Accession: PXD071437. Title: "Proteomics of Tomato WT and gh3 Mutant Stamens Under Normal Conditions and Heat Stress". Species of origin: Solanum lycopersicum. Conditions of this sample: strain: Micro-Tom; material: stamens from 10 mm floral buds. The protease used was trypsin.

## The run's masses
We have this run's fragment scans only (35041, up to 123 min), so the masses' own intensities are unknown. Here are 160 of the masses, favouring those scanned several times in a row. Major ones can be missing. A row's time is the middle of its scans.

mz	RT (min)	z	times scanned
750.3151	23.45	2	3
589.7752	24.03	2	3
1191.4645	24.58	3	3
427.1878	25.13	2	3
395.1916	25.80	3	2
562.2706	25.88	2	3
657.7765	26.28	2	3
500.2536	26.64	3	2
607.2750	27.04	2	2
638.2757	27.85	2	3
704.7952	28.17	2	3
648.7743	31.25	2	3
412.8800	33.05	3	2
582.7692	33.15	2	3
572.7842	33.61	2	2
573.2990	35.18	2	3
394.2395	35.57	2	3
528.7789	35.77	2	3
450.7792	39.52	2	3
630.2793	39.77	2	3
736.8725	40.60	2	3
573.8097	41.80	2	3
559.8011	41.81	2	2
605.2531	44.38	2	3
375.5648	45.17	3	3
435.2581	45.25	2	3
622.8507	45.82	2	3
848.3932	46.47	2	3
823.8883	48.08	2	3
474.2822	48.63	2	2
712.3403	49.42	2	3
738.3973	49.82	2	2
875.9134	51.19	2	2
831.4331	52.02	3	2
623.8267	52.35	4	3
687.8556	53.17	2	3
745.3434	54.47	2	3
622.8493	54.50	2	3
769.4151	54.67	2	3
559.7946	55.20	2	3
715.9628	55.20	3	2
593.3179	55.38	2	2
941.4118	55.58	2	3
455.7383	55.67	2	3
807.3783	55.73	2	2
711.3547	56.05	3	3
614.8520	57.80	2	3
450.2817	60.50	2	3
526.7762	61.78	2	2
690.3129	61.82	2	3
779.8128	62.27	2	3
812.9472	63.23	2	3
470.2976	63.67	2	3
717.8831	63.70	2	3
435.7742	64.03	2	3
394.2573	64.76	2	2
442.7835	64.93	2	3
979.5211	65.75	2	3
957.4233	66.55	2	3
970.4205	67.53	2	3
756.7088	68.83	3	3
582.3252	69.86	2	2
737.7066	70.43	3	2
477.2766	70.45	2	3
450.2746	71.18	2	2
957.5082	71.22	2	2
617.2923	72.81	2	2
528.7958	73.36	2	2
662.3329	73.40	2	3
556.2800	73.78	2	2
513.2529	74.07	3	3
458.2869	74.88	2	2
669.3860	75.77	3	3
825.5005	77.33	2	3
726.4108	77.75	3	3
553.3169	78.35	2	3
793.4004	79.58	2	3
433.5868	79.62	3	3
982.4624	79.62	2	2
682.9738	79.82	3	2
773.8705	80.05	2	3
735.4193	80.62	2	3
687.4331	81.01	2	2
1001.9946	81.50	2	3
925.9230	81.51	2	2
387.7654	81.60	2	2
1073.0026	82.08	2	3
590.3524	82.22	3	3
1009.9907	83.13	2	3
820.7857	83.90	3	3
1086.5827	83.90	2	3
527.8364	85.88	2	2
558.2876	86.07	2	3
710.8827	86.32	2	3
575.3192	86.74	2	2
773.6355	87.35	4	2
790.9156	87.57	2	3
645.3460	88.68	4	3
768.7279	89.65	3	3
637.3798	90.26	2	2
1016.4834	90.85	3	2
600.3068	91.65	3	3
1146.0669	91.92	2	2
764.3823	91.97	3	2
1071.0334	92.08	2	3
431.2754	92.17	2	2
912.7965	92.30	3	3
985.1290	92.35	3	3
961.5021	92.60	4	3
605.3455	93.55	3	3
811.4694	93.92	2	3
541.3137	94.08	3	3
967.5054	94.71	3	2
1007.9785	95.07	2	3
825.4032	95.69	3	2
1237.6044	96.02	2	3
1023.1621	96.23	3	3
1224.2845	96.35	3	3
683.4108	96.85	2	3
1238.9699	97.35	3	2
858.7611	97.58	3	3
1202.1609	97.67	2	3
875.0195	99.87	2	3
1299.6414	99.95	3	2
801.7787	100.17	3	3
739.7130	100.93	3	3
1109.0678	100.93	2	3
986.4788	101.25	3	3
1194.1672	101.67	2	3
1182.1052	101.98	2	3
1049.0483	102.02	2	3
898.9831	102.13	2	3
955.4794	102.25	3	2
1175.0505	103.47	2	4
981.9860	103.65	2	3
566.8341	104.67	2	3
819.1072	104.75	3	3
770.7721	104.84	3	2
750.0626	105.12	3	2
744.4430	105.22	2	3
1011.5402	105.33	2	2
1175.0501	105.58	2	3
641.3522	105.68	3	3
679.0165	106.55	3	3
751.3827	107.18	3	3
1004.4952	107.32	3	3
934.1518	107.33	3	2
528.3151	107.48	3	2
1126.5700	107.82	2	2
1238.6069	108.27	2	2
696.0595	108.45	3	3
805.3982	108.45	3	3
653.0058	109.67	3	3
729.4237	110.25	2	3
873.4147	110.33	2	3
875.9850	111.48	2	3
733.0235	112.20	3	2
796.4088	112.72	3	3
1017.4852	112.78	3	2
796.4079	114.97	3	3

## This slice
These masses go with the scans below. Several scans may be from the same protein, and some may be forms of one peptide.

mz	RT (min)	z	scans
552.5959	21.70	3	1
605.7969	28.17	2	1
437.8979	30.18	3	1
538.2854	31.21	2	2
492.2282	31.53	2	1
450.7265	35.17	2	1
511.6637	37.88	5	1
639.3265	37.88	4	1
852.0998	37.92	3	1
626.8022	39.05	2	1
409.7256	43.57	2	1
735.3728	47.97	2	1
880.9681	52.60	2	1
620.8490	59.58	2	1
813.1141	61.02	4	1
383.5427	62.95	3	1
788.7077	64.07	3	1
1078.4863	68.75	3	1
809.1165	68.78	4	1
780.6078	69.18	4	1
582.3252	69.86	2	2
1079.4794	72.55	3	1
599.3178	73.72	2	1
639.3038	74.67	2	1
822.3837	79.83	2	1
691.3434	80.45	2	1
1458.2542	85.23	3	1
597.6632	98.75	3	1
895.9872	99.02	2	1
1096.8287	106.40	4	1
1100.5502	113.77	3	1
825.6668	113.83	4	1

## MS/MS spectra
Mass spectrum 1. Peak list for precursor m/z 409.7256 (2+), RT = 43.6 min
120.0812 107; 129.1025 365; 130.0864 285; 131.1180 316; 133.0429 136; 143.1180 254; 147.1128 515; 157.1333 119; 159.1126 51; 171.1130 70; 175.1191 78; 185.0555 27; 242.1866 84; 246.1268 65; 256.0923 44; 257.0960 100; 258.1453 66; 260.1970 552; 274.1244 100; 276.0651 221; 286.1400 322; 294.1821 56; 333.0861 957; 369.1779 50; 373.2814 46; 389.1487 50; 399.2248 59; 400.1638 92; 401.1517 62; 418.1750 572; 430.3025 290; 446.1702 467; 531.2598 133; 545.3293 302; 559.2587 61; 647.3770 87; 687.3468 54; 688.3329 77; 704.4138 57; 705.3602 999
Top hit: IC[Carbamidomethyl]DGILK
Match probability: 99%
From: 14-3-3 protein 3 (TFT3, P93209) (or a close relative)
Assigned peaks: y1-18 (129.1025) | y1-17 (130.0864) | imm C(cam) (133.0429) | internal GI-28 (143.1180) | y1 (147.1128) | internal GI (171.1130) | y2-18 (242.1866) | a2 (246.1268) | y2 (260.1970) | b2 (274.1244) | internal C[Carbamidomethyl]D (276.0651) | internal DGI (286.1400) | internal C[Carbamidomethyl]DG (333.0861) | y3 (373.2814) | b3 (389.1487) | internal DGIL (399.2248) | a4 (418.1750) | y4 (430.3025) | b4 (446.1702) | a5 (531.2598) | y5 (545.3293) | b5 (559.2587) | y6-18 (687.3468) | y6-17 (688.3329) | y6 (705.3602)

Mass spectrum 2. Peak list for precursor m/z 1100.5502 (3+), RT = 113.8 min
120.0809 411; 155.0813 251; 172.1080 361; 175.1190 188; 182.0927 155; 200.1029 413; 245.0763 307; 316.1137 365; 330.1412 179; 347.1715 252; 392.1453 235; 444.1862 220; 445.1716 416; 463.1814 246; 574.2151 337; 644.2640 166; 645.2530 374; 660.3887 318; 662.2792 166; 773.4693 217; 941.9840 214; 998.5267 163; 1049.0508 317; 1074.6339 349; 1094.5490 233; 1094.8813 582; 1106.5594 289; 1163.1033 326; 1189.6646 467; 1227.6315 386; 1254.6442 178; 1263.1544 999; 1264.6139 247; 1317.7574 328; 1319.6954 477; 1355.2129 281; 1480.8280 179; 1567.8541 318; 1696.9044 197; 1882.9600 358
Top hit: QAFDEAIAELDTLGEESYKDSTLIMQLLR
Match probability: 99%
From: 14-3-3 protein 3 (TFT3, P93209) (or a close relative)
Assigned peaks: imm F (120.0809) | a2 (172.1080) | y1 (175.1190) | b2-18 (182.0927) | b2 (200.1029) | internal DE (245.0763) | internal DEA (316.1137) | b3-17 (330.1412) | b3 (347.1715) | internal FDE (392.1453) | b4-18 (444.1862) | b4-17 (445.1716) | internal AFDE (463.1814) | b5-17 (574.2151) | b6-18 (644.2640) | b6-17 (645.2530) | y5 (660.3887) | b6 (662.2792) | y6 (773.4693) | y16^2 (941.9840) | y17^2 (998.5267) | y18^2 (1049.0508) | y9 (1074.6339) | precursor-18^3 (1094.5490) | precursor-17^3 (1094.8813) | y19^2 (1106.5594) | y20^2 (1163.1033) | y10 (1189.6646) | y21^2 (1227.6315) | y22-17^2 (1254.6442) | y22^2 (1263.1544) | y11 (1317.7574) | y23^2 (1319.6954) | y24^2 (1355.2129) | y12 (1480.8280) | y13 (1567.8541) | y14 (1696.9044) | y16 (1882.9600)

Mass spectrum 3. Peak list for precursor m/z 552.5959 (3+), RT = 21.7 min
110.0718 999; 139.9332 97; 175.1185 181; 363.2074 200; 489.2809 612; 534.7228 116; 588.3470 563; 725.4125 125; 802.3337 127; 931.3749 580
Top hit: EESRGNEEHVNSIR
Match probability: 90%
From: 14-3-3 protein 3 (TFT3, P93209)
Assigned peaks: imm H (110.0718) | y1 (175.1185) | y6^2 (363.2074) | y4 (489.2809) | b9^2 (534.7228) | y5 (588.3470) | y6 (725.4125) | b7 (802.3337) | b8 (931.3749)

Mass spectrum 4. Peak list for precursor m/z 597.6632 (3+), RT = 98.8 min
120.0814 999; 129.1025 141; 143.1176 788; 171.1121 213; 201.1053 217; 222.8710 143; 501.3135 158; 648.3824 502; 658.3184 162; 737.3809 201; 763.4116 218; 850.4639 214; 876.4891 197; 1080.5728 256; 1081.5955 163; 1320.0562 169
Top hit: GLPMSATVALLADEFKK
Match probability: 90%
From: NTF2 domain-containing protein (A0A3Q7H2F5)
Assigned peaks: imm F (120.0814) | y1-18 (129.1025) | a2 (143.1176) | b2 (171.1121) | b7 (658.3184) | y6 (737.3809) | y7 (850.4639)

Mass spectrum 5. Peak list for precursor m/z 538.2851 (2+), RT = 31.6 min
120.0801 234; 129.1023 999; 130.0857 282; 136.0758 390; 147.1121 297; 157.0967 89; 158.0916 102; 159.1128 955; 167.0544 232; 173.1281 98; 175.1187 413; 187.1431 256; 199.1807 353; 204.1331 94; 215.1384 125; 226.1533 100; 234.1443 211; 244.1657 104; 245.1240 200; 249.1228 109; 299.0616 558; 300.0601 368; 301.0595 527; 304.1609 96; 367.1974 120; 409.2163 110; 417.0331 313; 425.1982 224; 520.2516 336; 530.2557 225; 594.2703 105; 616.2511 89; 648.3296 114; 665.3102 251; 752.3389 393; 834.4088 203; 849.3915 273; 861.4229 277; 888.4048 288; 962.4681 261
Top hit: LIPSATSGDSK
Match probability: 99%
From: 14-3-3 protein 3 (TFT3, P93209)
Assigned peaks: y1-18 (129.1023) | y1-17 (130.0857) | y1 (147.1121) | a2 (199.1807) | y2 (234.1443) | y9^2 (425.1982) | y6 (594.2703) | y7 (665.3102) | y8 (752.3389) | y9 (849.3915) | y10 (962.4681)

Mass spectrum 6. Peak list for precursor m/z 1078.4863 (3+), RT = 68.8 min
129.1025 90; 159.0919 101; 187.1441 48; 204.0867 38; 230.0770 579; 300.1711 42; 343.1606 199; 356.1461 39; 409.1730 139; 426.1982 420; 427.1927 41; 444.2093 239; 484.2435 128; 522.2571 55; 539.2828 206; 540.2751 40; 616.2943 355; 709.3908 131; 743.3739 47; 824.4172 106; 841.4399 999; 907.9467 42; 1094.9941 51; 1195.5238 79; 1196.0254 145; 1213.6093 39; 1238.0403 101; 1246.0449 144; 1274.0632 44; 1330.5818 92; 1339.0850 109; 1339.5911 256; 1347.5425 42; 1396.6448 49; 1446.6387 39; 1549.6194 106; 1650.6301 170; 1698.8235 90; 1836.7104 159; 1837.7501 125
Top hit: DNLTLWTSDMQDDGADEIKEDPKPEEKN
Match probability: 90%
From: 14-3-3 protein 3 (TFT3, P93209)
Assigned peaks: imm W (159.0919) | b2 (230.0770) | internal LW (300.1711) | b3 (343.1606) | internal PEE (356.1461) | b4-18 (426.1982) | b4 (444.2093) | internal KPEE (484.2435) | b5-18 (539.2828) | y5 (616.2943) | internal PKPEEK (709.3908) | b6 (743.3739) | y7-17 (824.4172) | y7 (841.4399) | y21^2 (1195.5238) | y21^2 iso1 (1196.0254) | y10 (1213.6093) | y22^2 (1246.0449) | y23-17^2 (1330.5818) | y23^2 (1339.0850) | y23^2 iso1 (1339.5911) | y15 (1698.8235)

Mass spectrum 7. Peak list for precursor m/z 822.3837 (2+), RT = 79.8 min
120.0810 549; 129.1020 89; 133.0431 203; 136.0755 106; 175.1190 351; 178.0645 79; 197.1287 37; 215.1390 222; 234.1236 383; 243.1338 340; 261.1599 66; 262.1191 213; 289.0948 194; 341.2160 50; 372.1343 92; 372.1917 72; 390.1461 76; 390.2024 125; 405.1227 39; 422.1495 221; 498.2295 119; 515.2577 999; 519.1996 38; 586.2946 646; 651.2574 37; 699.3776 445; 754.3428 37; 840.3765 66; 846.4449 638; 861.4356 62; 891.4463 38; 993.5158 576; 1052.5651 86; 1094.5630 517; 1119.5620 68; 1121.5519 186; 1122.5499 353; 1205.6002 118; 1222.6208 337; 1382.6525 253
Top hit: NFC[Carbamidomethyl]QTFFLAPQDR
Match probability: 99%
From: NTF2 domain-containing protein (A0A3Q7H2F5)
Assigned peaks: imm F (120.0810) | imm C(cam) (133.0431) | y1 (175.1190) | a2 (234.1236) | internal FL (261.1599) | b2 (262.1191) | internal C[Carbamidomethyl]Q (289.0948) | internal C[Carbamidomethyl]QT-18 (372.1343) | internal C[Carbamidomethyl]QT (390.1461) | b3-17 (405.1227) | b3 (422.1495) | y4-17 (498.2295) | y4 (515.2577) | y5 (586.2946) | b5 (651.2574) | y6 (699.3776) | y7 (846.4449) | y8 (993.5158) | y9 (1094.5630) | y10-17 (1205.6002) | y10 (1222.6208) | y11 (1382.6525)

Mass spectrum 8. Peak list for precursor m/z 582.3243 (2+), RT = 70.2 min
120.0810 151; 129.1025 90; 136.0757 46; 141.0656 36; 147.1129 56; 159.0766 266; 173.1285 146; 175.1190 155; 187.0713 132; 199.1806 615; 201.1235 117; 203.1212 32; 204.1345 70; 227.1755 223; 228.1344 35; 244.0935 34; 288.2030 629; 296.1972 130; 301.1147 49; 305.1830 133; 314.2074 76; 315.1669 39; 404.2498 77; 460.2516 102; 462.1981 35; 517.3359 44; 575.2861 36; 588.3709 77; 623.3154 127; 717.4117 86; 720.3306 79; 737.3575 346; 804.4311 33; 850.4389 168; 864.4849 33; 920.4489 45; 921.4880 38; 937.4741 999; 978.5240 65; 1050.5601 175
Top hit: ILSLNYGDLR
Match probability: 99%
From: NTF2 domain-containing protein (A0A3Q7H2F5)
Assigned peaks: imm Y (136.0757) | internal LS-28 (173.1285) | y1 (175.1190) | a2 (199.1806) | internal LS (201.1235) | b2 (227.1755) | internal LN (228.1344) | y2 (288.2030) | b3-18 (296.1972) | b3 (314.2074) | internal SLN (315.1669) | y4 (460.2516) | y5 (623.3154) | y6-17 (720.3306) | y6 (737.3575) | y7 (850.4389) | y8-17 (920.4489) | y8 (937.4741) | y9 (1050.5601)

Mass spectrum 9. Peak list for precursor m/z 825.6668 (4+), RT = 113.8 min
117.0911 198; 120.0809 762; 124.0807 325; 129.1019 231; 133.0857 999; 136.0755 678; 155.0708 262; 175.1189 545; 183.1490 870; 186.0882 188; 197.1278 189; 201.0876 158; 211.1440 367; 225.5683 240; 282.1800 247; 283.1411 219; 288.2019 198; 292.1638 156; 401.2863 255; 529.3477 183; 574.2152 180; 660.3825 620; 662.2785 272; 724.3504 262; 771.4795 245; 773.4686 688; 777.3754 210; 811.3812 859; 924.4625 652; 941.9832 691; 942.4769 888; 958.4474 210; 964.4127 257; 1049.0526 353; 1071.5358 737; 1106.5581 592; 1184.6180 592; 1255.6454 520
Same neutral mass as scan 2, in a different charge state and at about the same time. The peaks in common include scan 2's b6, y1, y5, y6, y16^2, y18^2 and y19^2.
Top hit: QAFDEAIAELDTLGEESYKDSTLIMQLLR
Match probability: 90%
From: 14-3-3 protein 3 (TFT3, P93209) (or a close relative)
Assigned peaks: imm F (120.0809) | imm Y (136.0755) | y1 (175.1189) | y2 (288.2019) | y3 (401.2863) | y4 (529.3477) | b5-17 (574.2152) | y5 (660.3825) | b6 (662.2785) | y6 (773.4686) | y16^2 (941.9832) | y16^2 iso1 (942.4769) | y18^2 (1049.0526) | y19^2 (1106.5581)

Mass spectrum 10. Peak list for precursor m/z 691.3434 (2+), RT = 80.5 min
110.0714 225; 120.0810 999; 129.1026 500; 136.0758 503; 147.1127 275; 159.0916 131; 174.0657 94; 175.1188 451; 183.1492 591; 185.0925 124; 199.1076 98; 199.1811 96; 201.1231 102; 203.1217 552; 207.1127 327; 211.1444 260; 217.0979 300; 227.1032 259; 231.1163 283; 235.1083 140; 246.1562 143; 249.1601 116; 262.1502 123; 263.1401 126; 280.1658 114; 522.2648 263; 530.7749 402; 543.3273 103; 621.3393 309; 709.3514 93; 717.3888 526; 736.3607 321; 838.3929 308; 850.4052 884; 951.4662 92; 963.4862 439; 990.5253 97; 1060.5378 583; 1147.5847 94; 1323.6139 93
Top hit: FSSPLNDVFEAR
Match probability: 99%
From: DUF2470 domain-containing protein (LOC101265521, A0A3Q7FWQ1)
Assigned peaks: imm F (120.0810) | y1 (175.1188) | internal PL-28 (183.1492) | internal SP (185.0925) | a2 (207.1127) | internal PL (211.1444) | b2-18 (217.0979) | b2 (235.1083) | y2 (246.1562) | y4 (522.2648) | y9^2 (530.7749) | y5 (621.3393) | y6 (736.3607) | y7 (850.4052) | y8 (963.4862) | y9 (1060.5378) | y10 (1147.5847)

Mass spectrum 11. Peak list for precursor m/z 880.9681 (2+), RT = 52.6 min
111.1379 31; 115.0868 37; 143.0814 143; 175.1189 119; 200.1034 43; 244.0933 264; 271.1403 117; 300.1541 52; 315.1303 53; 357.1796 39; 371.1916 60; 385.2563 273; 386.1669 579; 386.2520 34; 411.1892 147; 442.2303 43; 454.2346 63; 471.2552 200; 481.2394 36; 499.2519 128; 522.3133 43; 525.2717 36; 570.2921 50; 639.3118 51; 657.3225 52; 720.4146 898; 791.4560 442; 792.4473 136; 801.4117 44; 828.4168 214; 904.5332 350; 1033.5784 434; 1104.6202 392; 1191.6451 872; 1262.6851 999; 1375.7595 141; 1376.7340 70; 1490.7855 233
Top hit: AAQDIASAELAPTHPIR
Match probability: 99%
From: 14-3-3 protein 3 (TFT3, P93209)
Assigned peaks: a2 (115.0868) | b2 (143.0814) | y1 (175.1189) | internal AQ (200.1034) | internal QD (244.0933) | b3 (271.1403) | internal DIA (300.1541) | internal AQD (315.1303) | internal QDI (357.1796) | y3 (385.2563) | b4 (386.1669) | a5 (471.2552) | b5-18 (481.2394) | b5 (499.2519) | y4 (522.3133) | b6 (570.2921) | b7-18 (639.3118) | b7 (657.3225) | y6 (720.4146) | y7 (791.4560) | y15-17^2 (801.4117) | y8 (904.5332) | y9 (1033.5784) | y10 (1104.6202) | y11 (1191.6451) | y12 (1262.6851) | y13 (1375.7595) | y14 (1490.7855)

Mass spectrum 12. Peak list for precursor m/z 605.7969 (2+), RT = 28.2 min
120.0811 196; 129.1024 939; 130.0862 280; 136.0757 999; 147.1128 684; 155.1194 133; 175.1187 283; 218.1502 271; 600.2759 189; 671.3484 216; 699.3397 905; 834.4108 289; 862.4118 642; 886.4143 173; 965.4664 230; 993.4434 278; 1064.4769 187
Top hit: AREENVYMAK
Match probability: 99%
From: 14-3-3 protein 3 (TFT3, P93209) (or a close relative)
Assigned peaks: y1-18 (129.1024) | y1-17 (130.0862) | imm Y (136.0757) | y1 (147.1128) | y2 (218.1502) | b5 (600.2759) | a6 (671.3484) | b6 (699.3397) | a7 (834.4108) | b7 (862.4118) | b8 (993.4434) | b9 (1064.4769)

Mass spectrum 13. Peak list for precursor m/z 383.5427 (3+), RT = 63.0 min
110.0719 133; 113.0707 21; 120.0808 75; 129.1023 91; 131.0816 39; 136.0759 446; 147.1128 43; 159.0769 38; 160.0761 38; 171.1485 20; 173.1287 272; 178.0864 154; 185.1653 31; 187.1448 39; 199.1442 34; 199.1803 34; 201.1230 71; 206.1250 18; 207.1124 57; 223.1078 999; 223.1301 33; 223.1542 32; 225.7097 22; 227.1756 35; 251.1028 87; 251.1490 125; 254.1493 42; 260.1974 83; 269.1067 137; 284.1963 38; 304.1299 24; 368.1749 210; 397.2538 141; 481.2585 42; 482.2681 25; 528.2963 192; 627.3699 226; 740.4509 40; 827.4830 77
Top hit: SYASIVMHLK
Match probability: 99%
From: NTF2 domain-containing protein (A0A3Q7H2F5)
Assigned peaks: imm H (110.0719) | y1-18 (129.1023) | internal AS-28 (131.0816) | imm Y (136.0759) | y1 (147.1128) | internal AS (159.0769) | internal SI-28 (173.1287) | internal SI (201.1230) | a2 (223.1078) | internal HL-28 (223.1542) | b2 (251.1028) | internal HL (251.1490) | y2 (260.1974) | internal MH (269.1067) | b3-18 (304.1299) | internal VMH (368.1749) | y3 (397.2538) | internal IVMH (481.2585) | y4 (528.2963) | y5 (627.3699) | y6 (740.4509) | y7 (827.4830)

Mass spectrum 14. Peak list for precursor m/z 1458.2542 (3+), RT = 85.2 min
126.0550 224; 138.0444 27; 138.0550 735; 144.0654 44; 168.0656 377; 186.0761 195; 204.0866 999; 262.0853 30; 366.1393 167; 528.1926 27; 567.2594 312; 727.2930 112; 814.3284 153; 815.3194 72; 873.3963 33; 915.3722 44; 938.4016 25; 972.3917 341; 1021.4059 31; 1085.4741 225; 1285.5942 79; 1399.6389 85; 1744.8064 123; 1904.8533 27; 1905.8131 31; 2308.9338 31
Top hit: no peptide assigned

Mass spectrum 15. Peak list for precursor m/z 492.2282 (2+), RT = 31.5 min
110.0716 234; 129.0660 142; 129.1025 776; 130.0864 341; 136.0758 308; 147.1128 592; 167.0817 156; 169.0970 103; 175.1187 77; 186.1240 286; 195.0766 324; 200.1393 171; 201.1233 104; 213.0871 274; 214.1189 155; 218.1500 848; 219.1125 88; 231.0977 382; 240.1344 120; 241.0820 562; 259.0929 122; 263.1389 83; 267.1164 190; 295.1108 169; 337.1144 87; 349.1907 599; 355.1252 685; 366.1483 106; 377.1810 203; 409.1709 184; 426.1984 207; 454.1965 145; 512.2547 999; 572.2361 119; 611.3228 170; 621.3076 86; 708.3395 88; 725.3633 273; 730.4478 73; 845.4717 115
Top hit: EENVYMAK
Match probability: 99%
From: 14-3-3 protein 3 (TFT3, P93209) (or a close relative)
Assigned peaks: y1-18 (129.1025) | y1-17 (130.0864) | imm Y (136.0758) | y1 (147.1128) | internal NV-28 (186.1240) | y2-18 (200.1393) | y2-17 (201.1233) | internal NV (214.1189) | y2 (218.1500) | a2 (231.0977) | b2-18 (241.0820) | b2 (259.0929) | internal VY (263.1389) | internal YM-28 (267.1164) | internal YM (295.1108) | y3 (349.1907) | b3-18 (355.1252) | internal YMA (366.1483) | internal NVY (377.1810) | b4-18 (454.1965) | y4 (512.2547) | y5 (611.3228) | y6-17 (708.3395) | y6 (725.3633)

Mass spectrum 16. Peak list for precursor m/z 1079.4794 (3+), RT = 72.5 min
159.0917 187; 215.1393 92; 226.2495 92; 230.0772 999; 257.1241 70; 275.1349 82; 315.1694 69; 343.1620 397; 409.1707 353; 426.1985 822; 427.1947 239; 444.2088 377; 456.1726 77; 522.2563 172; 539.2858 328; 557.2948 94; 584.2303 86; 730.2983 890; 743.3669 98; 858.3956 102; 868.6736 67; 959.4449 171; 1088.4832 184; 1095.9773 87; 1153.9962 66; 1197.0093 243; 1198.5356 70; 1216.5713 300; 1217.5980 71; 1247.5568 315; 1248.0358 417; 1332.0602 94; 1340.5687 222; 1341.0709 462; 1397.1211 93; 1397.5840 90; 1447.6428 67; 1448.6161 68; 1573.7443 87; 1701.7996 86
Top hit: DNLTLWTSDMQDDGADEIKEDPKPEEKN[Deamidated] picked at isotope +2
Match probability: 35%
Other possibilities: DNLTLWTSDMQDDGADEIKEDPKPEEKN picked at isotope +3 (prob. 15%); DNLTLWTSDMQ[Deamidated]DDGADEIKEDPKPEEKN picked at isotope +2 (prob. 10%)
Either deamidation, or the instrument picked a heavier isotope.
From: 14-3-3 protein 3 (TFT3, P93209), if the peptide is right
Assigned peaks, taking the likeliest candidate: imm W (159.0917) | internal LT (215.1393) | b2 (230.0772) | a3 (315.1694) | b3 (343.1620) | b4-18 (426.1985) | b4 (444.2088) | b5-18 (539.2858) | b5 (557.2948) | b6 (743.3669) | b21^2 (1197.0093)

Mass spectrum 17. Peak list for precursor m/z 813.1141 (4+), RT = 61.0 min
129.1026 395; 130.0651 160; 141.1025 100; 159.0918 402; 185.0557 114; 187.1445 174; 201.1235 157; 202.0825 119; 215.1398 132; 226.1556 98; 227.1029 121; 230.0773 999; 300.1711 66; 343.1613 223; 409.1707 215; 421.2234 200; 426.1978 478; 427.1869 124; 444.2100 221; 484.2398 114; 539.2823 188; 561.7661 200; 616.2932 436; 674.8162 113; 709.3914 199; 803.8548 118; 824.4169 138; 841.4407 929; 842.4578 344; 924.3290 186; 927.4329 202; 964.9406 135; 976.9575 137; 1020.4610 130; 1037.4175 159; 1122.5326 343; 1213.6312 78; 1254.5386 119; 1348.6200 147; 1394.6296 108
Compared with scan 6, the neutral mass is about 15.99 Da heavier. Shared peaks include that scan's b2, b3, b4, y5 and y7.
Top hit: DNLTLWTSDM[Oxidation]QDDGADEIKEDPKPEEKN
Match probability: 60%
From: 14-3-3 protein 3 (TFT3, P93209), if the peptide is right
Assigned peaks: imm W (159.0918) | internal LT-28 (187.1445) | a2 (202.0825) | internal LT (215.1398) | internal PK (226.1556) | internal PE (227.1029) | b2 (230.0773) | internal LW (300.1711) | b3 (343.1613) | y7^2 (421.2234) | b4-18 (426.1978) | b4-17 (427.1869) | b4 (444.2100) | internal KPEE (484.2398) | b5-18 (539.2823) | y5 (616.2932) | internal PKPEEK (709.3914) | y7-17 (824.4169) | y7 (841.4407) | y17^2 (964.9406) | y18-17^2 (1020.4610)

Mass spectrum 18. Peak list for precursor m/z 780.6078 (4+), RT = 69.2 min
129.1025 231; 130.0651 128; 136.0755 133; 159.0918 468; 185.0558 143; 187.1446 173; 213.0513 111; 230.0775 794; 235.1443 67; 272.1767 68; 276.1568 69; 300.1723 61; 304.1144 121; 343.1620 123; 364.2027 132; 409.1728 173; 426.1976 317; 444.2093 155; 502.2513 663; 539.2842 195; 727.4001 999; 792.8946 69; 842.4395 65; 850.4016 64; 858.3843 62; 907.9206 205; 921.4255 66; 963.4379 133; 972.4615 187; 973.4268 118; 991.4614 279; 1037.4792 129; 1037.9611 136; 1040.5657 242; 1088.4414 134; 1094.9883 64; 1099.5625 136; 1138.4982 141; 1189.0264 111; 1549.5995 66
Against scan 6, this peptide measures about 114.03 Da lighter. Shared peaks include that scan's b2, b3 and b4. Moved by the same mass, divided by the ion's charge: scan 6's y5 to 502.2513 (y4 here), y7 to 727.4001 (y6 here), y10 to 1099.5625 (y9 here), y21^2 to 1138.4982 (y20^2 here), y22^2 to 1189.0264 (y21^2 here).
Top hit: DNLTLWTSDMQDDGADEIKEDPKPEEK
Match probability: 99%
From: 14-3-3 protein 3 (TFT3, P93209)
Assigned peaks: y1-18 (129.1025) | imm W (159.0918) | b2-17 (213.0513) | b2 (230.0775) | internal LW-28 (272.1767) | y2 (276.1568) | internal LW (300.1723) | internal TSD (304.1144) | b3 (343.1620) | y6^2 (364.2027) | b4-18 (426.1976) | b4 (444.2093) | y4 (502.2513) | b5-18 (539.2842) | y6 (727.4001) | y14^2 (792.8946) | y7 (842.4395) | y15^2 (850.4016) | y16^2 (907.9206) | y17-17^2 (963.4379) | y18^2 (1037.4792) | y19^2 (1094.9883) | y9 (1099.5625) | y20^2 (1138.4982) | y21^2 (1189.0264)

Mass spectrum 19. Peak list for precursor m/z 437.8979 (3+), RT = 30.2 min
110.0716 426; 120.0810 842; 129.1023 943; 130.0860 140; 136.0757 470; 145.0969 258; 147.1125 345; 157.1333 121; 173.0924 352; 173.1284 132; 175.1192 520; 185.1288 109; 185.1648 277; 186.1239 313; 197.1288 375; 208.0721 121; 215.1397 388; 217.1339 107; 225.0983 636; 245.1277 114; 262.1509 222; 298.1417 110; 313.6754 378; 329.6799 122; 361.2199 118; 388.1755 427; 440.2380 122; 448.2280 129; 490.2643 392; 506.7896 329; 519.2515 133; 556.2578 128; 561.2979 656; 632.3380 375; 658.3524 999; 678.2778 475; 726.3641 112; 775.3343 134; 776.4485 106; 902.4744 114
Top hit: SHGKPFPAEVSR
Match probability: 99%
From: DUF2470 domain-containing protein (LOC101265521, A0A3Q7FWQ1)
Assigned peaks: imm H (110.0716) | imm F (120.0810) | y1 (175.1192) | internal GK (186.1239) | b2 (225.0983) | y2-17 (245.1277) | y2 (262.1509) | internal PAE (298.1417) | y6^2 (329.6799) | y3 (361.2199) | y4 (490.2643) | y5 (561.2979) | y6 (658.3524) | y8 (902.4744)

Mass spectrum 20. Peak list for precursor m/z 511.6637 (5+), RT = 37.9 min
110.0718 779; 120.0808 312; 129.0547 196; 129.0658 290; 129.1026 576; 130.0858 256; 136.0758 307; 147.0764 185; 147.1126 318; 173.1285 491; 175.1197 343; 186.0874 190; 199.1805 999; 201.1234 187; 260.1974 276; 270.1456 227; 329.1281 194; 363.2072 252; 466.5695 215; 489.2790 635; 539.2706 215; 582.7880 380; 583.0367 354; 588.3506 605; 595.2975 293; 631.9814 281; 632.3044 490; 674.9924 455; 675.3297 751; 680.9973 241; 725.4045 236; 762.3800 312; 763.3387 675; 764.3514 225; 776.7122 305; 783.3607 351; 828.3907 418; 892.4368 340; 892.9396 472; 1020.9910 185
Relative to scan 3, this peptide measures about 898.52 Da heavier. The peaks in common include that scan's y1, y4, y5, y6 and y6^2.
Top hit: IISSIEQKEESRGNEEHVNSIR
Match probability: 90%
From: 14-3-3 protein 3 (TFT3, P93209)
Assigned peaks: imm H (110.0718) | y1 (175.1197) | a2 (199.1805) | y6^2 (363.2072) | y12^3 (466.5695) | y4 (489.2790) | y5 (588.3506) | y15^3 (595.2975) | y17^3 (680.9973) | y6 (725.4045) | y20^3 (776.7122) | y14^2 (828.3907) | y15^2 (892.4368) | y15^2 iso1 (892.9396) | y17^2 (1020.9910)

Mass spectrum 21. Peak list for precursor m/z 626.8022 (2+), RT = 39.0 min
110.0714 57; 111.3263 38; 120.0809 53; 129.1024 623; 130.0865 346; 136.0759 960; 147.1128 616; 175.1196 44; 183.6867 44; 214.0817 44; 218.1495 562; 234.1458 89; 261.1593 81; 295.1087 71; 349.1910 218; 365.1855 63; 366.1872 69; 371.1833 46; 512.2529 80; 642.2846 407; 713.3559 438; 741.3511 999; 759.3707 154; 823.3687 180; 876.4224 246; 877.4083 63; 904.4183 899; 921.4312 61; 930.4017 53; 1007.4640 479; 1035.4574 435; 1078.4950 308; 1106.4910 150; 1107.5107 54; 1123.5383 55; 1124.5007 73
Relative to scan 12, this peptide measures about 42.01 Da heavier. Shared peaks include scan 12's y1 and y2. Moved by the same mass: that scan's b5 to 642.2846, b6 to 741.3511, b7 to 904.4183, b8 to 1035.4574, b9 to 1106.4910.
Top hit: [Acetyl]-AREENVYMAK
Match probability: 99%
From: 14-3-3 protein 3 (TFT3, P93209) (or a close relative)
Assigned peaks: y1-18 (129.1024) | y1-17 (130.0865) | imm Y (136.0759) | y1 (147.1128) | y2 (218.1495) | internal YM (295.1087) | y3 (349.1910) | b6^2 (371.1833) | y4 (512.2529) | b5 (642.2846) | a6 (713.3559) | b6 (741.3511) | a7 (876.4224) | b7 (904.4183) | a8 (1007.4640) | b8 (1035.4574) | a9 (1078.4950) | b9 (1106.4910)

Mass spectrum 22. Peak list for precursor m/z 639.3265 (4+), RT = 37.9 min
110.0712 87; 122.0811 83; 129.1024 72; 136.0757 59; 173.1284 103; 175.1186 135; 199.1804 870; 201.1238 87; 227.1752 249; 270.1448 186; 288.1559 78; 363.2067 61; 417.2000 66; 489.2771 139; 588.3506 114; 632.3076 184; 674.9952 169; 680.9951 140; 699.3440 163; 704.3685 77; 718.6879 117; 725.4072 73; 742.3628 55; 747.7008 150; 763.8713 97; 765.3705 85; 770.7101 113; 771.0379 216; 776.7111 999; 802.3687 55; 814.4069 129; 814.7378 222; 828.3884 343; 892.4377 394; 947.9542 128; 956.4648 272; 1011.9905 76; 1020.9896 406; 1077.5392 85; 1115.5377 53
Same neutral mass as scan 20, at another charge and at about the same time. The peaks in common include scan 20's y5, y6, y6^2, y14^2, y15^2, y17^2, y17^3 and y20^3.
Top hit: IISSIEQKEESRGNEEHVNSIR
Match probability: 99%
From: 14-3-3 protein 3 (TFT3, P93209)
Assigned peaks: imm H (110.0712) | internal IS-28 (173.1284) | y1 (175.1186) | a2 (199.1804) | internal IS (201.1238) | b2 (227.1752) | internal ISS-18 (270.1448) | internal ISS (288.1559) | y6^2 (363.2067) | internal SSIE (417.2000) | y4 (489.2771) | y5 (588.3506) | y17^3 (680.9951) | y12^2 (699.3440) | y18^3 (718.6879) | y6 (725.4072) | y19^3 (747.7008) | y13^2 (763.8713) | y20^3 (776.7111) | y21^3 (814.4069) | y21^3 iso1 (814.7378) | y14^2 (828.3884) | y15^2 (892.4377) | y16-17^2 (947.9542) | y16^2 (956.4648) | y17-18^2 (1011.9905) | y17^2 (1020.9896) | y18^2 (1077.5392)

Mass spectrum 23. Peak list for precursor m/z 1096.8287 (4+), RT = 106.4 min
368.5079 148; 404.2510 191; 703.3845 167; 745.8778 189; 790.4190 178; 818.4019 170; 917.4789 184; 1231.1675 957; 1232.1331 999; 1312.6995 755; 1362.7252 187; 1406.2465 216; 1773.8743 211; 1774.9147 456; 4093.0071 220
Top hit: unassigned

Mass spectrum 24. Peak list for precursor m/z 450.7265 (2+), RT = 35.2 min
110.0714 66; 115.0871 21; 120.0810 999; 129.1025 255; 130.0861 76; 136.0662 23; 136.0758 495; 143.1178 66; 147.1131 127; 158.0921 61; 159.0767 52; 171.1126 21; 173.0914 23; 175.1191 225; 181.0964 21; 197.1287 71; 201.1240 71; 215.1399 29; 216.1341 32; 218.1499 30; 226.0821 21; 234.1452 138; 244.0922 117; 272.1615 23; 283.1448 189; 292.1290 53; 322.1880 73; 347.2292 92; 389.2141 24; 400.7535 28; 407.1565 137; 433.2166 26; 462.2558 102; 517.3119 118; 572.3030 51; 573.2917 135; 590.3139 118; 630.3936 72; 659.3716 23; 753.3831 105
Top hit: FYQDISK
Match probability: 99%
From: NTF2 domain-containing protein (A0A3Q7H2F5)
Assigned peaks: imm F (120.0810) | y1-18 (129.1025) | y1-17 (130.0861) | imm Y (136.0758) | y1 (147.1131) | internal IS (201.1240) | y2-18 (216.1341) | y2 (234.1452) | internal QD (244.0922) | a2 (283.1448) | internal YQ (292.1290) | y3 (347.2292) | internal YQD (407.1565) | y4 (462.2558) | y5-18 (572.3030) | y5-17 (573.2917) | y5 (590.3139) | y6 (753.3831)

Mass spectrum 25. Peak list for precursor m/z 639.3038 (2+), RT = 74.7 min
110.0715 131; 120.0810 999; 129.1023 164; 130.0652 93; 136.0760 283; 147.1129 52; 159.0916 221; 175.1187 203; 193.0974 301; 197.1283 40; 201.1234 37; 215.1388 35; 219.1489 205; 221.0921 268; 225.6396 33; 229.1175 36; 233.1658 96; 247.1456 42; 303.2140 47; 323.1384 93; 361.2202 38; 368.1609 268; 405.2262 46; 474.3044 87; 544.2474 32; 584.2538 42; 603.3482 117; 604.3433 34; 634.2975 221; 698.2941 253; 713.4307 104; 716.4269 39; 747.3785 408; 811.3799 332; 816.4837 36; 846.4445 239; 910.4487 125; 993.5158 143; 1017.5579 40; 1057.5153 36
Top hit: GYFVLNDM[Oxidation]FR
Match probability: 99%
From: NTF2 domain-containing protein (A0A3Q7H2F5)
Assigned peaks: imm F (120.0810) | imm Y (136.0760) | y1 (175.1187) | a2 (193.0974) | internal FV-28 (219.1489) | b2 (221.0921) | internal FV (247.1456) | b3 (368.1609) | y3-64 (405.2262) | y4 (584.2538) | y5-64 (634.2975) | y5 (698.2941) | y6-64 (747.3785) | y6 (811.3799) | y7-64 (846.4445) | y7 (910.4487) | y8-64 (993.5158) | y8 (1057.5153)

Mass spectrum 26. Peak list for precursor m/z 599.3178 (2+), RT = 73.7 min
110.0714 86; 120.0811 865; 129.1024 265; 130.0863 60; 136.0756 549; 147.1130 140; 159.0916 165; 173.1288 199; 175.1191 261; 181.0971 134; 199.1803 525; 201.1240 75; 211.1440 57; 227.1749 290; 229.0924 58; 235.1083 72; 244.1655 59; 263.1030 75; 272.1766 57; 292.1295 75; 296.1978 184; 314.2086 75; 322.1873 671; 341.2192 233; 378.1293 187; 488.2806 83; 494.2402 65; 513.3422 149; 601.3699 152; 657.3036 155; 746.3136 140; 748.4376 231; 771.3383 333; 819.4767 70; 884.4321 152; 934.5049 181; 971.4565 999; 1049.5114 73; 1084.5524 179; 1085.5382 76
Top hit: ILSLNYGDFR
Match probability: 99%
From: a variant or close relative of NTF2 domain-containing protein (A0A3Q7H2F5)
Assigned peaks: imm F (120.0811) | imm Y (136.0756) | internal LS-28 (173.1288) | y1 (175.1191) | a2 (199.1803) | internal LS (201.1240) | b2 (227.1749) | internal DF-28 (235.1083) | internal DF (263.1030) | b3-18 (296.1978) | b3 (314.2086) | y2 (322.1873) | y4 (494.2402) | y5 (657.3036) | y6 (771.3383) | y7 (884.4321) | y8 (971.4565) | y9 (1084.5524)

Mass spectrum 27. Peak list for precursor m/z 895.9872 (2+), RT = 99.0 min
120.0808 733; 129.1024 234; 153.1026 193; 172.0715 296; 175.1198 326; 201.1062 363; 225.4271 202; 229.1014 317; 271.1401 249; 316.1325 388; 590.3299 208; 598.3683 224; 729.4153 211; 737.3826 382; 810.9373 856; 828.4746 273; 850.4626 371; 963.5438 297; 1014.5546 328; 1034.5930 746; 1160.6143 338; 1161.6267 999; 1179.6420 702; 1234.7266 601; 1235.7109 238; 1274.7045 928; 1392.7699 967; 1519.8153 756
Top hit: GLPMSATVALLADEFKK
Match probability: 90%
From: NTF2 domain-containing protein (A0A3Q7H2F5)
Assigned peaks: imm F (120.0808) | y1-18 (129.1024) | b2-18 (153.1026) | internal PM-28 (201.1062) | internal PM (229.1014) | internal PMS (316.1325) | y6 (737.3826) | y15^2 (810.9373) | y7 (850.4626) | y8 (963.5438) | y9 (1034.5930) | y11 (1234.7266) | y13 (1392.7699)

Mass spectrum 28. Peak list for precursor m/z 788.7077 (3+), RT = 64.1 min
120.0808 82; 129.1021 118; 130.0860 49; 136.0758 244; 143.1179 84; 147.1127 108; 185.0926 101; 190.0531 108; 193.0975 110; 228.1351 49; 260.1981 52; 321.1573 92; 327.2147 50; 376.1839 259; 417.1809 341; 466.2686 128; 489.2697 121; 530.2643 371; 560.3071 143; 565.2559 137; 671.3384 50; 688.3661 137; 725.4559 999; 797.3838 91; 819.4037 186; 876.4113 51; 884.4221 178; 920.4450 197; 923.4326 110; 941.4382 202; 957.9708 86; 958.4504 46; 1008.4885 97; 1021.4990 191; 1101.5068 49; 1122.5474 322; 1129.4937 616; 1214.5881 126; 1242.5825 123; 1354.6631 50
Top hit: LGRPEEDGSMGITTTMQAINDK
Match probability: 99%
From: NTF2 domain-containing protein (A0A3Q7H2F5)
Assigned peaks: y1-18 (129.1021) | y1-17 (130.0860) | a2 (143.1179) | y1 (147.1127) | internal IN (228.1351) | b3 (327.2147) | y3 (376.1839) | y4 (489.2697) | y5 (560.3071) | b11^2 (565.2559) | y6-17 (671.3384) | y6 (688.3661) | b7 (797.3838) | y7 (819.4037) | y8 (920.4450) | b9-18 (923.4326) | b9 (941.4382) | y9 (1021.4990) | a11 (1101.5068) | y10 (1122.5474) | b11 (1129.4937) | a12 (1214.5881) | b12 (1242.5825)

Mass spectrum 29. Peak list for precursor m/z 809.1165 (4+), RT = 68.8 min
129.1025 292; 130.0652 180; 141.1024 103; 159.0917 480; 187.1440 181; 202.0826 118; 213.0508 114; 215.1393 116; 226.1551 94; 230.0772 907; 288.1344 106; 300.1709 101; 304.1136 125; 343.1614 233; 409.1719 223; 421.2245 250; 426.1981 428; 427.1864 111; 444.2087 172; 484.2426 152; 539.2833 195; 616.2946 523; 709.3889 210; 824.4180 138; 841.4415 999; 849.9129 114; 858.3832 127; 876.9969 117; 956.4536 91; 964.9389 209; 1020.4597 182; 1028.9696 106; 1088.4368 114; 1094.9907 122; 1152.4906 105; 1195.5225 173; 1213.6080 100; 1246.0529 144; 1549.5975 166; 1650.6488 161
The same neutral mass as scan 6, in a different charge state and at about the same time. Recurring here: that scan's b2, b3, b4, y5, y7, y10, y21^2 and y22^2.
Top hit: DNLTLWTSDMQDDGADEIKEDPKPEEKN
Match probability: 90%
From: 14-3-3 protein 3 (TFT3, P93209)
Assigned peaks: imm W (159.0917) | internal LT-28 (187.1440) | a2 (202.0826) | b2-17 (213.0508) | internal LT (215.1393) | internal PK (226.1551) | b2 (230.0772) | internal WT (288.1344) | internal LW (300.1709) | internal TSD (304.1136) | b3 (343.1614) | y7^2 (421.2245) | b4-18 (426.1981) | b4-17 (427.1864) | b4 (444.2087) | internal KPEE (484.2426) | b5-18 (539.2833) | y5 (616.2946) | internal PKPEEK (709.3889) | y7-17 (824.4180) | y7 (841.4415) | y15^2 (849.9129) | y17^2 (964.9389) | y18-17^2 (1020.4597) | y18^2 (1028.9696) | y21^2 (1195.5225) | y10 (1213.6080) | y22^2 (1246.0529)

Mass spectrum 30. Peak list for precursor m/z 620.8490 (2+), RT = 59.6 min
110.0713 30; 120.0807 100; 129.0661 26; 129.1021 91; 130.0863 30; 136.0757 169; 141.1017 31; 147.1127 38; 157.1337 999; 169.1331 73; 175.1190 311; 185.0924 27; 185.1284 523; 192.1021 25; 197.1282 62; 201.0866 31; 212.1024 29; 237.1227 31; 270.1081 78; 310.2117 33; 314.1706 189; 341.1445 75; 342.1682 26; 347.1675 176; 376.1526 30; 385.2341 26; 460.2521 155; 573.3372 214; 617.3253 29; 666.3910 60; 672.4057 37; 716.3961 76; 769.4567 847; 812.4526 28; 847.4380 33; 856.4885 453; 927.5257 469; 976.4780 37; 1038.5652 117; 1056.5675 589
Top hit: AIEASPVLIGDR
Match probability: 99%
From: NTF2 domain-containing protein (A0A3Q7H2F5)
Assigned peaks: a2 (157.1337) | internal PV-28 (169.1331) | y1 (175.1190) | internal SP (185.0924) | b2 (185.1284) | internal PV (197.1282) | internal EA (201.0866) | internal PVL (310.2117) | b3 (314.1706) | y3 (347.1675) | y7^2 (385.2341) | y4 (460.2521) | y5 (573.3372) | y6 (672.4057) | y7 (769.4567) | y8 (856.4885) | y9 (927.5257) | y10-18 (1038.5652) | y10 (1056.5675)

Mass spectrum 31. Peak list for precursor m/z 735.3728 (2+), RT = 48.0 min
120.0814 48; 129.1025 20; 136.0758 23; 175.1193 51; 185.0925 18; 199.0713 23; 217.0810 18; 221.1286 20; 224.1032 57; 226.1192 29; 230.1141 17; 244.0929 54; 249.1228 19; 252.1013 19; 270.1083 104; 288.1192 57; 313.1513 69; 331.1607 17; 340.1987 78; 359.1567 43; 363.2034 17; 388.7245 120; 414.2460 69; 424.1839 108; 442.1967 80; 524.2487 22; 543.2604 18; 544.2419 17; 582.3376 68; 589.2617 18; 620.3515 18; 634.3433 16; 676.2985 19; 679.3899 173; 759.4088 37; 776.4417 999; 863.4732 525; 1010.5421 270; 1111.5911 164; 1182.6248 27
Top hit: ESAATFSPPPAPAAR
Match probability: 99%
From: NTF2 domain-containing protein (A0A3Q7H2F5)
Assigned peaks: imm F (120.0814) | y1 (175.1193) | internal SP (185.0925) | b2-18 (199.0713) | b2 (217.0810) | internal TF-28 (221.1286) | internal SAA (230.1141) | internal TF (249.1228) | b3-18 (270.1083) | b3 (288.1192) | a4 (331.1607) | y7^2 (340.1987) | b4 (359.1567) | internal PPPA (363.2034) | y8^2 (388.7245) | y4 (414.2460) | b5-18 (442.1967) | y6 (582.3376) | b6-18 (589.2617) | b7-18 (676.2985) | y7 (679.3899) | y8-17 (759.4088) | y8 (776.4417) | y9 (863.4732) | y10 (1010.5421) | y11 (1111.5911) | y12 (1182.6248)

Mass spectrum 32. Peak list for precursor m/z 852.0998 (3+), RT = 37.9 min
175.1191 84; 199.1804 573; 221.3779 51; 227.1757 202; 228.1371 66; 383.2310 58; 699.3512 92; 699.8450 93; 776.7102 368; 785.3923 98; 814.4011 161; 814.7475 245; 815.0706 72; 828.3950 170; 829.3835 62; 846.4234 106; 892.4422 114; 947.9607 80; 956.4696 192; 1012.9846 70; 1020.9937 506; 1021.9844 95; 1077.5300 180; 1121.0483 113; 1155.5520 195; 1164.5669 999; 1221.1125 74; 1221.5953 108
Same neutral mass as scan 22, at another charge and at about the same time. Shared peaks include scan 22's y1, y12^2, y14^2, y15^2, y16^2, y17^2, y18^2 and y20^3.
Top hit: IISSIEQKEESRGNEEHVNSIR
Match probability: 90%
From: 14-3-3 protein 3 (TFT3, P93209)
Assigned peaks: y1 (175.1191) | a2 (199.1804) | b2 (227.1757) | b4-18 (383.2310) | y12^2 (699.3512) | y20^3 (776.7102) | y14^2 (828.3950) | precursor-17^3 (846.4234) | y15^2 (892.4422) | y16-17^2 (947.9607) | y16^2 (956.4696) | y17^2 (1020.9937) | y18^2 (1077.5300) | y19^2 (1121.0483) | y20-18^2 (1155.5520) | y20^2 (1164.5669) | y21^2 (1221.1125)

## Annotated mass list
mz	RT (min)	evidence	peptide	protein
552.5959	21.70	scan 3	EESRGNEEHVNSIR	TFT3
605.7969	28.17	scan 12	AREENVYMAK	TFT3 (or a close relative)
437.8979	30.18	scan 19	SHGKPFPAEVSR	DUF2470 domain-containing protein (A0A3Q7FWQ1)
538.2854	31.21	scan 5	LIPSATSGDSK	TFT3
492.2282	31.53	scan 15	EENVYMAK	TFT3 (or a close relative)
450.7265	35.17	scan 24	FYQDISK	NTF2 domain-containing protein (A0A3Q7H2F5)
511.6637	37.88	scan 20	IISSIEQKEESRGNEEHVNSIR	TFT3
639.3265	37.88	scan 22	IISSIEQKEESRGNEEHVNSIR	TFT3
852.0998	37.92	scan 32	IISSIEQKEESRGNEEHVNSIR	TFT3
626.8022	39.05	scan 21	[Acetyl]-AREENVYMAK	TFT3 (or a close relative)
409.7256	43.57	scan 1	IC[Carbamidomethyl]DGILK	TFT3 (or a close relative)
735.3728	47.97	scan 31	ESAATFSPPPAPAAR	NTF2 domain-containing protein (A0A3Q7H2F5)
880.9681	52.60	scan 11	AAQDIASAELAPTHPIR	TFT3
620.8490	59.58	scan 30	AIEASPVLIGDR	NTF2 domain-containing protein (A0A3Q7H2F5)
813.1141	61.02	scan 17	DNLTLWTSDM[Oxidation]QDDGADEIKEDPKPEEKN (uncertain)	TFT3, if the peptide is right
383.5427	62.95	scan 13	SYASIVMHLK	NTF2 domain-containing protein (A0A3Q7H2F5)
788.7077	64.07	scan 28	LGRPEEDGSMGITTTMQAINDK	NTF2 domain-containing protein (A0A3Q7H2F5)
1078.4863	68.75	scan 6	DNLTLWTSDMQDDGADEIKEDPKPEEKN	TFT3
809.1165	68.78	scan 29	DNLTLWTSDMQDDGADEIKEDPKPEEKN	TFT3
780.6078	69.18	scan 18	DNLTLWTSDMQDDGADEIKEDPKPEEK	TFT3
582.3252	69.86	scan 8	ILSLNYGDLR	NTF2 domain-containing protein (A0A3Q7H2F5)
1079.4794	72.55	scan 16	DNLTLWTSDMQDDGADEIKEDPKPEEKN[Deamidated] picked at isotope +2 (only a guess)	TFT3, if the peptide is right
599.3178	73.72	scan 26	ILSLNYGDFR	a variant or close relative of NTF2 domain-containing protein (A0A3Q7H2F5)
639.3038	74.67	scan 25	GYFVLNDM[Oxidation]FR	NTF2 domain-containing protein (A0A3Q7H2F5)
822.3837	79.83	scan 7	NFC[Carbamidomethyl]QTFFLAPQDR	NTF2 domain-containing protein (A0A3Q7H2F5)
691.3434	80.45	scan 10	FSSPLNDVFEAR	DUF2470 domain-containing protein (A0A3Q7FWQ1)
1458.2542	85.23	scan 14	unassigned	-
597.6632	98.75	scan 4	GLPMSATVALLADEFKK	NTF2 domain-containing protein (A0A3Q7H2F5)
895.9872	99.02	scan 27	GLPMSATVALLADEFKK	NTF2 domain-containing protein (A0A3Q7H2F5)
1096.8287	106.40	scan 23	unassigned	-
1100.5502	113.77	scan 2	QAFDEAIAELDTLGEESYKDSTLIMQLLR	TFT3 (or a close relative)
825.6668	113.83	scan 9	QAFDEAIAELDTLGEESYKDSTLIMQLLR	TFT3 (or a close relative)

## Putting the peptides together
- Scans 1, 2, 3, 5, 6, 9, 11, 12, 15, 18, 20, 21, 22, 29 and 32: 10 peptides of 14-3-3 protein 3 (TFT3, P93209). These scans cover residues 8-17, 69-90, 103-109, 115-125, 161-177 and 204-260 of its 260 residues. 4 of the peptides could also come from a close relative. Scans 16 and 17 may belong here too.
- Scans 4, 7, 8, 13, 24, 25, 26, 27, 28, 30 and 31: 10 peptides of NTF2 domain-containing protein (A0A3Q7H2F5) or of its close relatives.
- Scans 10 and 19: 2 peptides of DUF2470 domain-containing protein (LOC101265521, A0A3Q7FWQ1). These scans cover residues 32-43 and 227-238 of its 288 residues.